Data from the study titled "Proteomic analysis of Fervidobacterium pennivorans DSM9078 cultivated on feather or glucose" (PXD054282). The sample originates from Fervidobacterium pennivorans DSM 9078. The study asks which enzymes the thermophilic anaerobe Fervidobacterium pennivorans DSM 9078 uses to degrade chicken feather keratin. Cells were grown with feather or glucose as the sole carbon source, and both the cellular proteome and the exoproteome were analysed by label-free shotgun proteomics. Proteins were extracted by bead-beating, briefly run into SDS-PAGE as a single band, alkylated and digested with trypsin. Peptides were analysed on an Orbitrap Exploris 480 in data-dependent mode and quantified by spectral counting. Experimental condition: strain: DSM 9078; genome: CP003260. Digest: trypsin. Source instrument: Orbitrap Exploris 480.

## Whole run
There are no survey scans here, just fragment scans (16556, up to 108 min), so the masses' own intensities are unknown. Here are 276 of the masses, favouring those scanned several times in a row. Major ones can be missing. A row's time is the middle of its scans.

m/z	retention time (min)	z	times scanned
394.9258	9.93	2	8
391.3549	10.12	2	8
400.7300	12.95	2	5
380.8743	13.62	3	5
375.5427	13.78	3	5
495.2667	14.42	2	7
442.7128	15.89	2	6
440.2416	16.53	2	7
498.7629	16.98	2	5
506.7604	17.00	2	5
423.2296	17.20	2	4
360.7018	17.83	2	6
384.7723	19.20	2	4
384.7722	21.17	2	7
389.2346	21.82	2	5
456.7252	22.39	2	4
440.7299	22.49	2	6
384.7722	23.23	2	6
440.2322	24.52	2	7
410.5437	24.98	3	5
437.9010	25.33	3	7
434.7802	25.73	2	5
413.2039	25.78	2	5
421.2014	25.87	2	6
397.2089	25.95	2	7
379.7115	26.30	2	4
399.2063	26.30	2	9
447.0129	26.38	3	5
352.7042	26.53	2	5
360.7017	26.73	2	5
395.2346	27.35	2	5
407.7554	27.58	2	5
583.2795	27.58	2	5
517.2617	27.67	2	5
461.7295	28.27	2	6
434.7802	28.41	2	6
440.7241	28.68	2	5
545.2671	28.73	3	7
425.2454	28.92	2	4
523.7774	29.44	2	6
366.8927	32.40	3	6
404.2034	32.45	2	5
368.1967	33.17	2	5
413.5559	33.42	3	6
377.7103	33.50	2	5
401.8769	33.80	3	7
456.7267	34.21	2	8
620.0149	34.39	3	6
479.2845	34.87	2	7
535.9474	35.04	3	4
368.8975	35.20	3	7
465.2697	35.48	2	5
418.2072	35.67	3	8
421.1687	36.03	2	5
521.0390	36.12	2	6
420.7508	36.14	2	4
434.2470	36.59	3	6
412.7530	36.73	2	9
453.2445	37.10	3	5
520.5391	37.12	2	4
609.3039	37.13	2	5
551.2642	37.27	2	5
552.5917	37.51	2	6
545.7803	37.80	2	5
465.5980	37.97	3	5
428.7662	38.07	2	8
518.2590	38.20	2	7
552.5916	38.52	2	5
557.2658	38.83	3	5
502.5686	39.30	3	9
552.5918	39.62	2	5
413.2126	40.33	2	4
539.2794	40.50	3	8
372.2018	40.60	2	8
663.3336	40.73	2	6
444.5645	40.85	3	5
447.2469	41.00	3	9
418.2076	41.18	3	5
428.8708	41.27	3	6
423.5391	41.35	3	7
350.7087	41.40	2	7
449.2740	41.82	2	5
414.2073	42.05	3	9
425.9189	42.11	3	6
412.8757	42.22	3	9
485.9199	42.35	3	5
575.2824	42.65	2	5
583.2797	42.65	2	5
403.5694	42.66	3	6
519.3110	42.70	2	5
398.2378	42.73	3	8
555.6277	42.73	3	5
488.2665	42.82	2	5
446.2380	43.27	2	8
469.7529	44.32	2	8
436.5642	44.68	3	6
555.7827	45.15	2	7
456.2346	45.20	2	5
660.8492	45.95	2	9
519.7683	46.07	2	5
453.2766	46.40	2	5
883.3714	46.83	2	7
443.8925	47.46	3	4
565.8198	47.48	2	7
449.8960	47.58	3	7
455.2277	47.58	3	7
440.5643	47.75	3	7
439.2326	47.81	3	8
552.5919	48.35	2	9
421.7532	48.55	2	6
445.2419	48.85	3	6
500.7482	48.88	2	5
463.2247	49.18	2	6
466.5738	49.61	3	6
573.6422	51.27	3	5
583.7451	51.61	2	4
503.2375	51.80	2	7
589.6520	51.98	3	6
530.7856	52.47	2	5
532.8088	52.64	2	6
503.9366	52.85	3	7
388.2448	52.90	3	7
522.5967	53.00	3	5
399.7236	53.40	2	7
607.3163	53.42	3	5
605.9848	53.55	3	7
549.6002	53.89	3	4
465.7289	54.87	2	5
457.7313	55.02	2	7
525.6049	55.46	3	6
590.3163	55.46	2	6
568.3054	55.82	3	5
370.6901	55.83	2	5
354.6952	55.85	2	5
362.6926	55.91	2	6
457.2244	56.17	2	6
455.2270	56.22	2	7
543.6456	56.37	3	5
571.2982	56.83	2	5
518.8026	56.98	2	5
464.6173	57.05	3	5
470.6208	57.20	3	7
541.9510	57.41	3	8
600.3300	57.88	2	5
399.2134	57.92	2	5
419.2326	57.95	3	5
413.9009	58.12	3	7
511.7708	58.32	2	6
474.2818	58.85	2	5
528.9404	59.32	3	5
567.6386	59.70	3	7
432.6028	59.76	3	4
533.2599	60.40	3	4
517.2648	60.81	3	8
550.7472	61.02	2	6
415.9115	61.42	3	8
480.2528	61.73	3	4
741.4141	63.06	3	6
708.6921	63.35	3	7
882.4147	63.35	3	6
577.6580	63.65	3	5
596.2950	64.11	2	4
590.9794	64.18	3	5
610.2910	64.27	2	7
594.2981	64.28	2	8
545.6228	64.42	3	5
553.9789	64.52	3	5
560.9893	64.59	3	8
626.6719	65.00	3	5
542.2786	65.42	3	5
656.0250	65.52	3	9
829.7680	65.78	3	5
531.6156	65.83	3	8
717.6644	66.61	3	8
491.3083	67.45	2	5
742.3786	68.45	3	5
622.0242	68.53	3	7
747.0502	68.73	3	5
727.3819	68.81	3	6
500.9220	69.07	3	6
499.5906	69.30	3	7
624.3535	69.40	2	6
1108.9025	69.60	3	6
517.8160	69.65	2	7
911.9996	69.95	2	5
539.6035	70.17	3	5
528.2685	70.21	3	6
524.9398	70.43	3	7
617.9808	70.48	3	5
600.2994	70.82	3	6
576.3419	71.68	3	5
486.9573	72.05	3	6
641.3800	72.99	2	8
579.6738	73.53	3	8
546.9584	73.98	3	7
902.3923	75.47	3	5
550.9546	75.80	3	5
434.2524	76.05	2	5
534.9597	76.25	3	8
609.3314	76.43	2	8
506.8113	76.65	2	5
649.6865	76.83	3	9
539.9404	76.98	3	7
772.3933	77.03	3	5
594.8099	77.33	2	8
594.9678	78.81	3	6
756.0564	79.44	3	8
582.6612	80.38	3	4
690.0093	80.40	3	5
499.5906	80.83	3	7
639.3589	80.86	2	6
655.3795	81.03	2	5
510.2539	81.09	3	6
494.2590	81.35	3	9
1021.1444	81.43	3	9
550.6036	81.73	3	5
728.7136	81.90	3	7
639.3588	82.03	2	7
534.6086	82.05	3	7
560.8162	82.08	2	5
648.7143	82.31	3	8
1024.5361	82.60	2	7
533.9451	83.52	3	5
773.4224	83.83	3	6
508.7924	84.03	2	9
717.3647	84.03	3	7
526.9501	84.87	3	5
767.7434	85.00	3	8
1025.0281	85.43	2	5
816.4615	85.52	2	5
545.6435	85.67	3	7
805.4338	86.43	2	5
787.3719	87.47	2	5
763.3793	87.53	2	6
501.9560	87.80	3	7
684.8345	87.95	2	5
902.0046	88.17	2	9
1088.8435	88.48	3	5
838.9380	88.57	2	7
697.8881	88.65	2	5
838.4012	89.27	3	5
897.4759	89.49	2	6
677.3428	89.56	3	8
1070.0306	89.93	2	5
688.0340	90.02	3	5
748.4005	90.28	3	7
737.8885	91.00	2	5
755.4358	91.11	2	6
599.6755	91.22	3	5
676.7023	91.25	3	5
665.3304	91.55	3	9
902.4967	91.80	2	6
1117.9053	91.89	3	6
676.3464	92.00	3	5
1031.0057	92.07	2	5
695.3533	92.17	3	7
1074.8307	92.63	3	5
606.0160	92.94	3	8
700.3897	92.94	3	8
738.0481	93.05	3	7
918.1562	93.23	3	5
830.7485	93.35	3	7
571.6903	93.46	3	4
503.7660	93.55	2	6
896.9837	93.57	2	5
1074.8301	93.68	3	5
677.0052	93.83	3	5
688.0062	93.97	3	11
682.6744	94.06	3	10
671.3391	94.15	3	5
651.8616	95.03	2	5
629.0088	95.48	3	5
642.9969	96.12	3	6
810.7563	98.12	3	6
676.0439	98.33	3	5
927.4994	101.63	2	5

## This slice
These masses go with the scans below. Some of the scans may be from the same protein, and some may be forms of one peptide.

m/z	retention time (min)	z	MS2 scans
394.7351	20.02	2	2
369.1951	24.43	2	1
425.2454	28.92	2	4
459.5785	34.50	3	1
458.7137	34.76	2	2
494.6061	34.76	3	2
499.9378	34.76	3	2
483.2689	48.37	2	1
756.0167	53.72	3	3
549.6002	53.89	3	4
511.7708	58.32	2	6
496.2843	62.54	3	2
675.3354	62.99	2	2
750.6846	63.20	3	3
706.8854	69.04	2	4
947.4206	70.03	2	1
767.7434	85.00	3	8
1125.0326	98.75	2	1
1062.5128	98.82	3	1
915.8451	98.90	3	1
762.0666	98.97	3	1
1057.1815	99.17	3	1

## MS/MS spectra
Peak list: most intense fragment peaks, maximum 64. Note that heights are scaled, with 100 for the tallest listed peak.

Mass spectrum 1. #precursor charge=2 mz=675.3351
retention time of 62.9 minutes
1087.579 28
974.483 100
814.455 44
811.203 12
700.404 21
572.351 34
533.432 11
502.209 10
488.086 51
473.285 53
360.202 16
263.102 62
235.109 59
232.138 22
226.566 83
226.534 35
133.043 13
Candidate: DFIC(+57.02)NQVLQGR [99%]
From: ABC-type dipeptide transport system, periplasmic component (Ferpe_1462, H9UDD8)
Annotated peaks: immonium C(cam) 133.043, y2 232.138, a2 235.109, b2 263.102, y3 360.202, y4 473.285, internal-C(+57.02)NQV 502.209, y5 572.351, y6 700.404, y7 814.455, y8 974.483, y9 1087.579

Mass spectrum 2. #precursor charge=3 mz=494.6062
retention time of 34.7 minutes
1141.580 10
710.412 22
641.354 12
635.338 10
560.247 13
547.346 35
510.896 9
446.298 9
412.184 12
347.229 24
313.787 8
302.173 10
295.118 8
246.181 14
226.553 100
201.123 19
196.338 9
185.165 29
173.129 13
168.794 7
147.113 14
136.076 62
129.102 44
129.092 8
Candidate: LVKEGNMYTVTVK [99%]
From: ABC-type dipeptide transport system, periplasmic component (Ferpe_1462, H9UDD8)
Annotated peaks: y1-H2O 129.102, immonium Y 136.076, y1 147.113, internal-TV-CO 173.129, a2 185.165, internal-TV 201.123, y2 246.181, internal-TVT 302.173, y3 347.229, y4 446.298, y5 547.346, y6 710.412

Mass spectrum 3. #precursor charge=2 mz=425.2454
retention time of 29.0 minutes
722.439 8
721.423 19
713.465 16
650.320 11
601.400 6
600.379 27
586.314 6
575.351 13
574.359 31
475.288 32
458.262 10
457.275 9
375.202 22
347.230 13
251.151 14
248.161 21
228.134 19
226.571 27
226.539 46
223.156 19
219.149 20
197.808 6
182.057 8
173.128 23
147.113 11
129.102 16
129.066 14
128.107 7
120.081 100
Candidate: GAFVQVTK [99%]
From: ABC-type dipeptide transport system, periplasmic component (Ferpe_1462, H9UDD8)
Annotated peaks: immonium F 120.081, b2 129.066, y1-H2O 129.102, y1 147.113, internal-VQ 228.134, y2 248.161, y3 347.230, b4 375.202, y4-H2O 457.275, y4-NH3 458.262, y4 475.288, y5 574.359, y6 721.423

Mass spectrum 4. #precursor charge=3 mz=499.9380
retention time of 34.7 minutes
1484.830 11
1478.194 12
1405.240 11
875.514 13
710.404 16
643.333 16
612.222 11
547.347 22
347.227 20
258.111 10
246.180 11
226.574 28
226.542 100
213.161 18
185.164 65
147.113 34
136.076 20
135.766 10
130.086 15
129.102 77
Compared with scan 2, this peptide measures about 16.00 Da heavier. The peaks in common include that scan's y1, y2, y3, y5 and y6.
Candidate: LVKEGNM(+15.99)YTVTVK [99%]
From: ABC-type dipeptide transport system, periplasmic component (Ferpe_1462, H9UDD8)
Annotated peaks: y1-H2O 129.102, y1-NH3 130.086, immonium Y 136.076, y1 147.113, a2 185.164, b2 213.161, y2 246.180, y3 347.227, y5 547.347, y11(2+) 643.333, y6 710.404

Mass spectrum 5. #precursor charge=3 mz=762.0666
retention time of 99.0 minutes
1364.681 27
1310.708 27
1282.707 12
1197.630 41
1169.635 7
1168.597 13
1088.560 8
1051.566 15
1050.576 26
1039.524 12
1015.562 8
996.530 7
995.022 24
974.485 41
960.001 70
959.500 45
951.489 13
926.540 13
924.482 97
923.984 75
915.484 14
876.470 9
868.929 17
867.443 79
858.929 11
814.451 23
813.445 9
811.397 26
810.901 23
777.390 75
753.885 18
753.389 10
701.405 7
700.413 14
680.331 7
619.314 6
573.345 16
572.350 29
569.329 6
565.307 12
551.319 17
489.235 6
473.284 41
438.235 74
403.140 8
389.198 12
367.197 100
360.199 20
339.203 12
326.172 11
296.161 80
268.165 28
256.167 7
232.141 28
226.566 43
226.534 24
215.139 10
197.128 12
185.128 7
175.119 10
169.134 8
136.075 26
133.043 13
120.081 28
Candidate: (-17.03)-QAIAALIDRDFIC(+57.02)NQVLQGR [50%] / (-17.03)-QALAALIDRDFIC(+57.02)NQVLQGR [50%]
Mass alone cannot separate the I and L versions.
From: ABC-type dipeptide transport system, periplasmic component (Ferpe_1462, H9UDD8)
Annotated peaks, assuming the first: immonium F 120.081, immonium C(cam) 133.043, y1 175.119, internal-AI 185.128, y2 232.141, internal-AIA 256.167, a3 268.165, b3 296.161, a4 339.203, y3 360.199, b4 367.197, internal-C(+57.02)NQ 403.140, b5 438.235, y4 473.284, b6 551.319, y5 572.350, y6 700.413, y12(2+) 753.389, y12(2+) M+1 753.885, y13(2+) 810.901, y13(2+) M+1 811.397, y7 814.451, y14-NH3(2+) 858.929, y14(2+) 867.443, y15(2+) 923.984, y15(2+) M+1 924.482, y16(2+) 959.500, y16(2+) M+1 960.001, y8 974.485, y17(2+) 995.022, y18(2+) 1051.566, a11 1169.635, b11 1197.630, b12 1310.708

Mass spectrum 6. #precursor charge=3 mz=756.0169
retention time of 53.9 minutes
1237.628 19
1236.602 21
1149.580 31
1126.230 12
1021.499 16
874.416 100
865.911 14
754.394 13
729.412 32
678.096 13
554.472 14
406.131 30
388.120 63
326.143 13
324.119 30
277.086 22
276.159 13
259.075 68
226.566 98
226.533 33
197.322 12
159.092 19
Candidate: EM(+15.99)EIPGGNWSGAYEPEKVEK [90%]
From: ABC-type dipeptide transport system, periplasmic component (Ferpe_1462, H9UDD8)
Annotated peaks: immonium W 159.092, b2-H2O 259.075, y2 276.159, b2 277.086, b3-H2O 388.120, b3 406.131, y6 729.412, y16-NH3(2+) 865.911, y16(2+) 874.416, y10 1149.580, y11 1236.602

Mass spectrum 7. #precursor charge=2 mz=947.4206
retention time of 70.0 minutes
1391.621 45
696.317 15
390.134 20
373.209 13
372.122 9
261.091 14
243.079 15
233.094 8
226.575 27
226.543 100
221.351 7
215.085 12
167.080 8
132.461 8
Candidate: EMEIPGGNWSGAYEPEK [90%]
From: ABC-type dipeptide transport system, periplasmic component (Ferpe_1462, H9UDD8)
Annotated peaks: a2 233.094, b2-H2O 243.079, b2 261.091, b3-H2O 372.122, y3 373.209, b3 390.134, y13(2+) 696.317, y13 1391.621

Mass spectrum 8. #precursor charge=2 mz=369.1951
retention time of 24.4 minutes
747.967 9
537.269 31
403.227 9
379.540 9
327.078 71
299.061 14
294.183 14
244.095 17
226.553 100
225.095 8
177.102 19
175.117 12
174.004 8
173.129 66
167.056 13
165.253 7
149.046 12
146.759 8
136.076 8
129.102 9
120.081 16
Candidate: no confident match

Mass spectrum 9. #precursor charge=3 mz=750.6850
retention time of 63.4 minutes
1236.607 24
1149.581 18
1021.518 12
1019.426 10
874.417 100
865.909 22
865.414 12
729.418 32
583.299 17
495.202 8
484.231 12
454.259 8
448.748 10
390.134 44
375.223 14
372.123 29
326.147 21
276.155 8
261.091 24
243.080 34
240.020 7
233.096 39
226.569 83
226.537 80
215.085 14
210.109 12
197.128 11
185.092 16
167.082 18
Against scan 6, the neutral mass is about 16.00 Da lighter. Shared peaks include scan 6's y2, y6, y10, y11 and y16(2+). Shifted by that mass: scan 6's b2 to 261.091, b3 to 390.134.
Candidate: EMEIPGGNWSGAYEPEKVEK [90%]
From: ABC-type dipeptide transport system, periplasmic component (Ferpe_1462, H9UDD8)
Annotated peaks: a2 233.096, b2-H2O 243.080, b2 261.091, y2 276.155, internal-PGGN 326.147, b3-H2O 372.123, y3 375.223, b3 390.134, y6 729.418, y16-H2O(2+) 865.414, y16-NH3(2+) 865.909, y16(2+) 874.417, y8 1021.518, y10 1149.581, y11 1236.607

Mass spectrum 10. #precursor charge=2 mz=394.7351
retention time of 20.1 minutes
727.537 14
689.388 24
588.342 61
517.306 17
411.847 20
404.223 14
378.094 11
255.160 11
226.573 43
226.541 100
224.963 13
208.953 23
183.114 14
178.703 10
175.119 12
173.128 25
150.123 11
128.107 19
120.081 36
Candidate: VTALSAAR [99%]
From: LPP20 lipoprotein (Ferpe_0930, H9UBZ8)
Annotated peaks: a2 173.128, y1 175.119, b2-H2O 183.114, y4 404.223, y5 517.306, y6 588.342, y7 689.388

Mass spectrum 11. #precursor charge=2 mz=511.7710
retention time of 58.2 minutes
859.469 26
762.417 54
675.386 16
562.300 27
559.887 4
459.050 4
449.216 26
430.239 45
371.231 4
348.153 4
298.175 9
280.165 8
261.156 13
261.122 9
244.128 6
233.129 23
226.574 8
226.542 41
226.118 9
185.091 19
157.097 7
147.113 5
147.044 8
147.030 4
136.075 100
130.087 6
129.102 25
Candidate: YPSLLGMNK [99%]
From: ABC-type dipeptide transport system, periplasmic component (Ferpe_1462, H9UDD8)
Annotated peaks: y1-H2O 129.102, y1-NH3 130.087, immonium Y 136.075, y1 147.113, internal-PS-CO 157.097, internal-PS 185.091, a2 233.129, y2-NH3 244.128, b2 261.122, y2 261.156, internal-PSL-H2O 280.165, internal-PSL 298.175, b3 348.153, internal-SLLG 371.231, y8(2+) 430.239, y4 449.216, y5 562.300, y6 675.386, y7 762.417, y8 859.469

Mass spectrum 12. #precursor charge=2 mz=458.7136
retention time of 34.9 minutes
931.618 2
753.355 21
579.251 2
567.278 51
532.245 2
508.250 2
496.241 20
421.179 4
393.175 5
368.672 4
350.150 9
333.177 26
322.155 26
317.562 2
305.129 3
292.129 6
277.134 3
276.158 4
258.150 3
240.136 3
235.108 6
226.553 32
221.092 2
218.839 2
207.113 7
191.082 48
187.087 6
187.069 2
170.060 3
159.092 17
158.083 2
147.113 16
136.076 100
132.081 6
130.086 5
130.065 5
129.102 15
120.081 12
Candidate: YWAYGEK [99%]
From: ABC-type dipeptide transport system, periplasmic component (Ferpe_1462, H9UDD8)
Annotated peaks: y1-H2O 129.102, y1-NH3 130.086, immonium Y 136.076, y1 147.113, immonium W 159.092, internal-AY-CO 207.113, internal-YG 221.092, internal-AY 235.108, y2 276.158, internal-AYG 292.129, a2 322.155, y3 333.177, b2 350.150, y6-NH3(2+) 368.672, y4 496.241, y5 567.278, y6 753.355

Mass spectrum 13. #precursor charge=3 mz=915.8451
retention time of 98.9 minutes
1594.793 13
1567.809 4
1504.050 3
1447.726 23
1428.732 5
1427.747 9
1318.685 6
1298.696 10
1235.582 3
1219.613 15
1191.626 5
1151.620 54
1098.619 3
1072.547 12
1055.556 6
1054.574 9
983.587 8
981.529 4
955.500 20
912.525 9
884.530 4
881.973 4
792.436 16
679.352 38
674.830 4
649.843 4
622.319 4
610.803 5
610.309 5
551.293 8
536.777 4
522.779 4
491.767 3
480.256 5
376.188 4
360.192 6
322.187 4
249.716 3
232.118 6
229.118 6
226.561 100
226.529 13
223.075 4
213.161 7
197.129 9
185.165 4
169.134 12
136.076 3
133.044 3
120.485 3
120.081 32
Candidate: (-17.03)-QKDPVKWLLSQEVIDPGITALNLGK [60%]
From: ABC-type dipeptide transport system, periplasmic component (Ferpe_1462, H9UDD8), if the peptide is right
Annotated peaks: b5 551.293, b15(2+) 881.973, y10 983.587, y11 1098.619

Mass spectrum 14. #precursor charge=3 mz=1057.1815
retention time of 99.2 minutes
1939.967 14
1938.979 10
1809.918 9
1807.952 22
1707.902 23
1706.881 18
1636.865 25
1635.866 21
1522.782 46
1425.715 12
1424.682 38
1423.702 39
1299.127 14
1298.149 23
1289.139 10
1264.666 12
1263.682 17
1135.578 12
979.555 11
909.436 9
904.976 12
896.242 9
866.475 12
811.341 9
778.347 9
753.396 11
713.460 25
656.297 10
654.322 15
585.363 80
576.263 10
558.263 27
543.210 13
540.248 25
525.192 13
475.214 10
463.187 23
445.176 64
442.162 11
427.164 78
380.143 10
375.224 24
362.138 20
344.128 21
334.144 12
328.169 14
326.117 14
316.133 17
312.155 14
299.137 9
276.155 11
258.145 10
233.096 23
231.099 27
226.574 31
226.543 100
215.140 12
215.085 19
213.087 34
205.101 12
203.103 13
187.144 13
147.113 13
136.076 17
Candidate: ETMTIYYDTLMTAIVC(+57.02)SNYWKPIVEK [99%]
From: ABC-type dipeptide transport system, periplasmic component (Ferpe_1462, H9UDD8)
Annotated peaks: immonium Y 136.076, y1 147.113, internal-TI-CO 187.144, a2 203.103, internal-TM-CO 205.101, b2-H2O 213.087, internal-TM-H2O 215.085, internal-TI 215.140, b2 231.099, internal-TM 233.096, y2-H2O 258.145, y2 276.155, a3 334.144, b3-H2O 344.128, b3 362.138, y3 375.224, internal-YDT 380.143, internal-YYD 442.162, b4-H2O 445.176, b4 463.187, internal-YYDT 543.210, b5-H2O 558.263, b5 576.263, y5 585.363, y6 713.460, y10 1263.682, y21-NH3(2+) 1289.139, y11 1423.702, y12 1522.782, y13 1635.866, y13 M+1 1636.865, y14 1706.881, y15 1807.952, y16 1938.979, y16 M+1 1939.967

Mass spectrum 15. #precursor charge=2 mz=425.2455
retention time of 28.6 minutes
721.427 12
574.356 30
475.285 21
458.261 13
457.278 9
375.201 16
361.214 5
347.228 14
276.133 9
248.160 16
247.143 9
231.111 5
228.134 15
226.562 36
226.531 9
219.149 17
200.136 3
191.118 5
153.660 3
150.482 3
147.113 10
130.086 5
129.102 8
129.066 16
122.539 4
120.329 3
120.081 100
Same precursor as scan 3 and at about the same time. Recurring here: that scan's b2, b4, y1, y2, y3, y4, y5 and y6.
Candidate: GAFVQVTK [99%]
From: ABC-type dipeptide transport system, periplasmic component (Ferpe_1462, H9UDD8)
Annotated peaks: immonium F 120.081, b2 129.066, y1-H2O 129.102, y1-NH3 130.086, y1 147.113, internal-FV-CO 219.149, internal-VQ 228.134, internal-FV 247.143, y2 248.160, b3 276.133, y3 347.228, y6(2+) 361.214, b4 375.201, y4-H2O 457.278, y4-NH3 458.261, y4 475.285, y5 574.356, y6 721.427

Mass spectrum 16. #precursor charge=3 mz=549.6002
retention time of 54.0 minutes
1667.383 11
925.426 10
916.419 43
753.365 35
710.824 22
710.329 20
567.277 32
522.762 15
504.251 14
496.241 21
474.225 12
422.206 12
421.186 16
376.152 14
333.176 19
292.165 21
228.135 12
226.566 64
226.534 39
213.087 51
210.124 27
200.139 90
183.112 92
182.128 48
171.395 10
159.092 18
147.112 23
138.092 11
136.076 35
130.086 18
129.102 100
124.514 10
Relative to scan 12, the neutral mass is about 730.37 Da heavier. The peaks in common include scan 12's y1, y3, y4, y5 and y6.
Candidate: QVPDYKYWAYGEK [99%]
From: ABC-type dipeptide transport system, periplasmic component (Ferpe_1462, H9UDD8)
Annotated peaks: y1-H2O 129.102, y1-NH3 130.086, immonium Y 136.076, y1 147.112, immonium W 159.092, a2 200.139, b2-H2O 210.124, internal-PD 213.087, b2 228.135, internal-YK 292.165, y3 333.176, internal-PDY 376.152, internal-YWA 421.186, b4-H2O 422.206, y4 496.241, y8(2+) 522.762, y5 567.277, y11(2+) 710.329, y11(2+) M+1 710.824, y6 753.365, y7 916.419

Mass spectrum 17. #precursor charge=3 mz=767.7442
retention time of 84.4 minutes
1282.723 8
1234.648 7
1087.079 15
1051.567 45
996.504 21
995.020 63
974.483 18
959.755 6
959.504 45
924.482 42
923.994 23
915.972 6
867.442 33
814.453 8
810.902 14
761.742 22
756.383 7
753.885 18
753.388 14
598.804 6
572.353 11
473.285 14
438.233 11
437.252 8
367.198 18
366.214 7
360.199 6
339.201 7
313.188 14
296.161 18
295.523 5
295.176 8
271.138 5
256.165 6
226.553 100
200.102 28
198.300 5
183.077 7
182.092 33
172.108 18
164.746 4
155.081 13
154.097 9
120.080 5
Candidate: QAIAALIDRDFIC(+57.02)NQVLQGR [50%] / QALAALIDRDFIC(+57.02)NQVLQGR [50%]
Mass alone cannot separate the I and L versions.
From: ABC-type dipeptide transport system, periplasmic component (Ferpe_1462, H9UDD8)
Annotated peaks, assuming the first: immonium F 120.080, a2 172.108, b2-H2O 182.092, b2-NH3 183.077, b2 200.102, internal-AIA 256.165, b3-H2O 295.176, b3-NH3 296.161, b3 313.188, y3 360.199, b4-H2O 366.214, b4-NH3 367.198, b5-H2O 437.252, b5-NH3 438.233, y4 473.285, y5 572.353, y12(2+) 753.388, y12(2+) M+1 753.885, precursor-H2O(3+) 761.742, y13(2+) 810.902, y7 814.453, y14(2+) 867.442, y15(2+) 923.994, y16(2+) 959.504, y8 974.483, y17(2+) 995.020, y18(2+) 1051.567, y19(2+) 1087.079, y10 1234.648

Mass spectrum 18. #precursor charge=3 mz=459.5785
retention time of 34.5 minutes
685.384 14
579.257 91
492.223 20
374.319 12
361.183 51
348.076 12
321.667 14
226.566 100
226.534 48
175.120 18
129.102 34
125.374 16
Candidate: VKTIGEGLSMGER [90%]
From: ABC-type dipeptide transport system, periplasmic component (Ferpe_1462, H9UDD8)
Annotated peaks: y1 175.120, y3 361.183, y4 492.223, y5 579.257, b7 685.384

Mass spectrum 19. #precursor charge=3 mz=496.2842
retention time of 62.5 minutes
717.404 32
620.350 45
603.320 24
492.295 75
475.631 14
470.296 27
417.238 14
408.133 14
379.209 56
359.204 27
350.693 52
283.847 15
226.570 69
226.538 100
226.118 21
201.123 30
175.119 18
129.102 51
Candidate: DIKIVSNPQLGFR [99%]
From: ABC-type dipeptide transport system, periplasmic component (Ferpe_1462, H9UDD8)
Annotated peaks: y1 175.119, a2 201.123, internal-PQ 226.118, y6-NH3(2+) 350.693, y6(2+) 359.204, y3 379.209, b4 470.296, y4 492.295, y5-NH3 603.320, y5 620.350, y6 717.404

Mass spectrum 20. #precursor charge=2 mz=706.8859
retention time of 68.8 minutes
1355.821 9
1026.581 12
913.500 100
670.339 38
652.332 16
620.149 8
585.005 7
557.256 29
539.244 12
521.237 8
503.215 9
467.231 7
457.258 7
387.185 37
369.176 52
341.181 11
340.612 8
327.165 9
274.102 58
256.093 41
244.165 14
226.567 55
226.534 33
Candidate: DGTLIPSAATEIPK [90%]
From: ABC-type dipeptide transport system, periplasmic component (Ferpe_1462, H9UDD8)
Annotated peaks: y2 244.165, b3-H2O 256.093, b3 274.102, internal-PSAA 327.165, b4-H2O 369.176, b4 387.185, y9(2+) 457.258, internal-PSAATE 557.256, y9 913.500, y10 1026.581

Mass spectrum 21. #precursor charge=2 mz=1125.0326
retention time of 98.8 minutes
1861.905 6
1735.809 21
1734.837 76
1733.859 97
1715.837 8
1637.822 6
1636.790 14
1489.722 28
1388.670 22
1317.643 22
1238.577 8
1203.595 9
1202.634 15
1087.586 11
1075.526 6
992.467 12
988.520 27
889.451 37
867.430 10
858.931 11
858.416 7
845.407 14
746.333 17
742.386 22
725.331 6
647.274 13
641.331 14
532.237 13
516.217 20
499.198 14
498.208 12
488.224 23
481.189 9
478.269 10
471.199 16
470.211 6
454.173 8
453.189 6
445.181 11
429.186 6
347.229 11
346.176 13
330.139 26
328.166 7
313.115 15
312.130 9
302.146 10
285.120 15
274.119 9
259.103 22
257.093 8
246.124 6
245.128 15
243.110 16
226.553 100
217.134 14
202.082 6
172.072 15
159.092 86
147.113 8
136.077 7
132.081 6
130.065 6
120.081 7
Candidate: WSNGAPFTADDVVFTYMTVK [99%]
From: ABC-type dipeptide transport system, periplasmic component (Ferpe_1462, H9UDD8)
Annotated peaks: immonium F 120.081, immonium Y 136.077, y1 147.113, immonium W 159.092, internal-NG 172.072, internal-SN 202.082, internal-PF-CO 217.134, internal-NGA 243.110, internal-PF 245.128, a2 246.124, internal-SNG 259.103, b2 274.119, internal-PFT-H2O 328.166, internal-SNGA 330.139, internal-PFT 346.176, y3 347.229, b4 445.181, y4 478.269, a5 488.224, b5-H2O 498.208, b5-NH3 499.198, b5 516.217, internal-PFTAD 532.237, y5 641.331, y6 742.386, y15-H2O(2+) 858.416, y15(2+) 867.430, y7 889.451, y8 988.520, y9 1087.586, y10 1202.634, y11 1317.643, y12 1388.670, y13 1489.722, y14 1636.790, y15-H2O 1715.837, y15 1733.859, y17 1861.905

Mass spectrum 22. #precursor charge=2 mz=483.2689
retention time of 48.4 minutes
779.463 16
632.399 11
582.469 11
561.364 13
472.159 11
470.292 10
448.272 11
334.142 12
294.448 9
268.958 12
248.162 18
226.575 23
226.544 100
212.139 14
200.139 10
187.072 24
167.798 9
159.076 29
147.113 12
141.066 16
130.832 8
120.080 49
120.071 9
Candidate: GEFALTVTK [99%]
From: Nucleoside diphosphate kinase (ndk, H9UCK0)
Annotated peaks: immonium F 120.080, y1 147.113, a2 159.076, b2 187.072, y2 248.162, b3 334.142, y4 448.272, y5 561.364, y6 632.399, y7 779.463

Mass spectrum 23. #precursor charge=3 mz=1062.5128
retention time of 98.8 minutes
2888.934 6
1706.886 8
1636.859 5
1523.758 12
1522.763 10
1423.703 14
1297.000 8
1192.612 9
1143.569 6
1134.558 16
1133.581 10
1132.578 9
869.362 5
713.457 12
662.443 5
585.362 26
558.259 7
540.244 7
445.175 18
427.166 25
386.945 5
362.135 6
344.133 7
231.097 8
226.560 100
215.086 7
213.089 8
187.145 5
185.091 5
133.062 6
Relative to scan 14, the neutral mass is about 15.99 Da heavier. Recurring here: scan 14's b2, b3, y5, y6, y11, y12 and y14.
Candidate: ETMTIYYDTLM(+15.99)TAIVC(+57.02)SNYWKPIVEK [90%]
From: ABC-type dipeptide transport system, periplasmic component (Ferpe_1462, H9UDD8)
Annotated peaks: b2-H2O 213.089, b2 231.097, b3-H2O 344.133, b3 362.135, b4-H2O 445.175, b5-H2O 558.259, y5 585.362, y6 713.457, y19-H2O(2+) 1133.581, y11 1423.703, y12 1522.763, y12 M+1 1523.758, y14 1706.886

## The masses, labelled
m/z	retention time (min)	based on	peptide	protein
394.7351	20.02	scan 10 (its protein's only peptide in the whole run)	VTALSAAR	LPP20 lipoprotein (H9UBZ8) (rests on one peptide)
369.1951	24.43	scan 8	unknown	-
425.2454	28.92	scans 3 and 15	GAFVQVTK	ABC-type dipeptide transport system, periplasmic component (H9UDD8)
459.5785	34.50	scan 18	VKTIGEGLSMGER	ABC-type dipeptide transport system, periplasmic component (H9UDD8)
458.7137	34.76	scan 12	YWAYGEK	ABC-type dipeptide transport system, periplasmic component (H9UDD8)
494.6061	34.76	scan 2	LVKEGNMYTVTVK	ABC-type dipeptide transport system, periplasmic component (H9UDD8)
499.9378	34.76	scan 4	LVKEGNM(+15.99)YTVTVK	ABC-type dipeptide transport system, periplasmic component (H9UDD8)
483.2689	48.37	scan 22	GEFALTVTK	ndk
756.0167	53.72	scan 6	EM(+15.99)EIPGGNWSGAYEPEKVEK	ABC-type dipeptide transport system, periplasmic component (H9UDD8)
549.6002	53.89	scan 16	QVPDYKYWAYGEK	ABC-type dipeptide transport system, periplasmic component (H9UDD8)
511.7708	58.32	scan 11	YPSLLGMNK	ABC-type dipeptide transport system, periplasmic component (H9UDD8)
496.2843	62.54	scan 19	DIKIVSNPQLGFR	ABC-type dipeptide transport system, periplasmic component (H9UDD8)
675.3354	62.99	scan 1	DFIC(+57.02)NQVLQGR	ABC-type dipeptide transport system, periplasmic component (H9UDD8)
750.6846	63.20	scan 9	EMEIPGGNWSGAYEPEKVEK	ABC-type dipeptide transport system, periplasmic component (H9UDD8)
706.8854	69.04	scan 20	DGTLIPSAATEIPK	ABC-type dipeptide transport system, periplasmic component (H9UDD8)
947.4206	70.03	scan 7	EMEIPGGNWSGAYEPEK	ABC-type dipeptide transport system, periplasmic component (H9UDD8)
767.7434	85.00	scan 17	QAIAALIDRDFIC(+57.02)NQVLQGR (I or L uncertain)	ABC-type dipeptide transport system, periplasmic component (H9UDD8)
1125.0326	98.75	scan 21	WSNGAPFTADDVVFTYMTVK	ABC-type dipeptide transport system, periplasmic component (H9UDD8)
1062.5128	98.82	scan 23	ETMTIYYDTLM(+15.99)TAIVC(+57.02)SNYWKPIVEK	ABC-type dipeptide transport system, periplasmic component (H9UDD8)
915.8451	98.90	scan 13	(-17.03)-QKDPVKWLLSQEVIDPGITALNLGK (uncertain)	ABC-type dipeptide transport system, periplasmic component (H9UDD8), if the peptide is right
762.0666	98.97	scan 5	(-17.03)-QAIAALIDRDFIC(+57.02)NQVLQGR (I or L uncertain)	ABC-type dipeptide transport system, periplasmic component (H9UDD8)
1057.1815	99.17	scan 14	ETMTIYYDTLMTAIVC(+57.02)SNYWKPIVEK	ABC-type dipeptide transport system, periplasmic component (H9UDD8)

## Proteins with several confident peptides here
- Scans 1, 2, 3, 4, 5, 6, 7, 9, 11, 12, 14, 15, 16, 17, 18, 19, 20, 21 and 23: 14 peptides of ABC-type dipeptide transport system, periplasmic component (Ferpe_1462, H9UDD8). These scans cover residues 54-89, 96-135, 149-174, 206-226, 310-322, 340-359 and 379-391 of its 604 residues. Scan 13 may belong here too.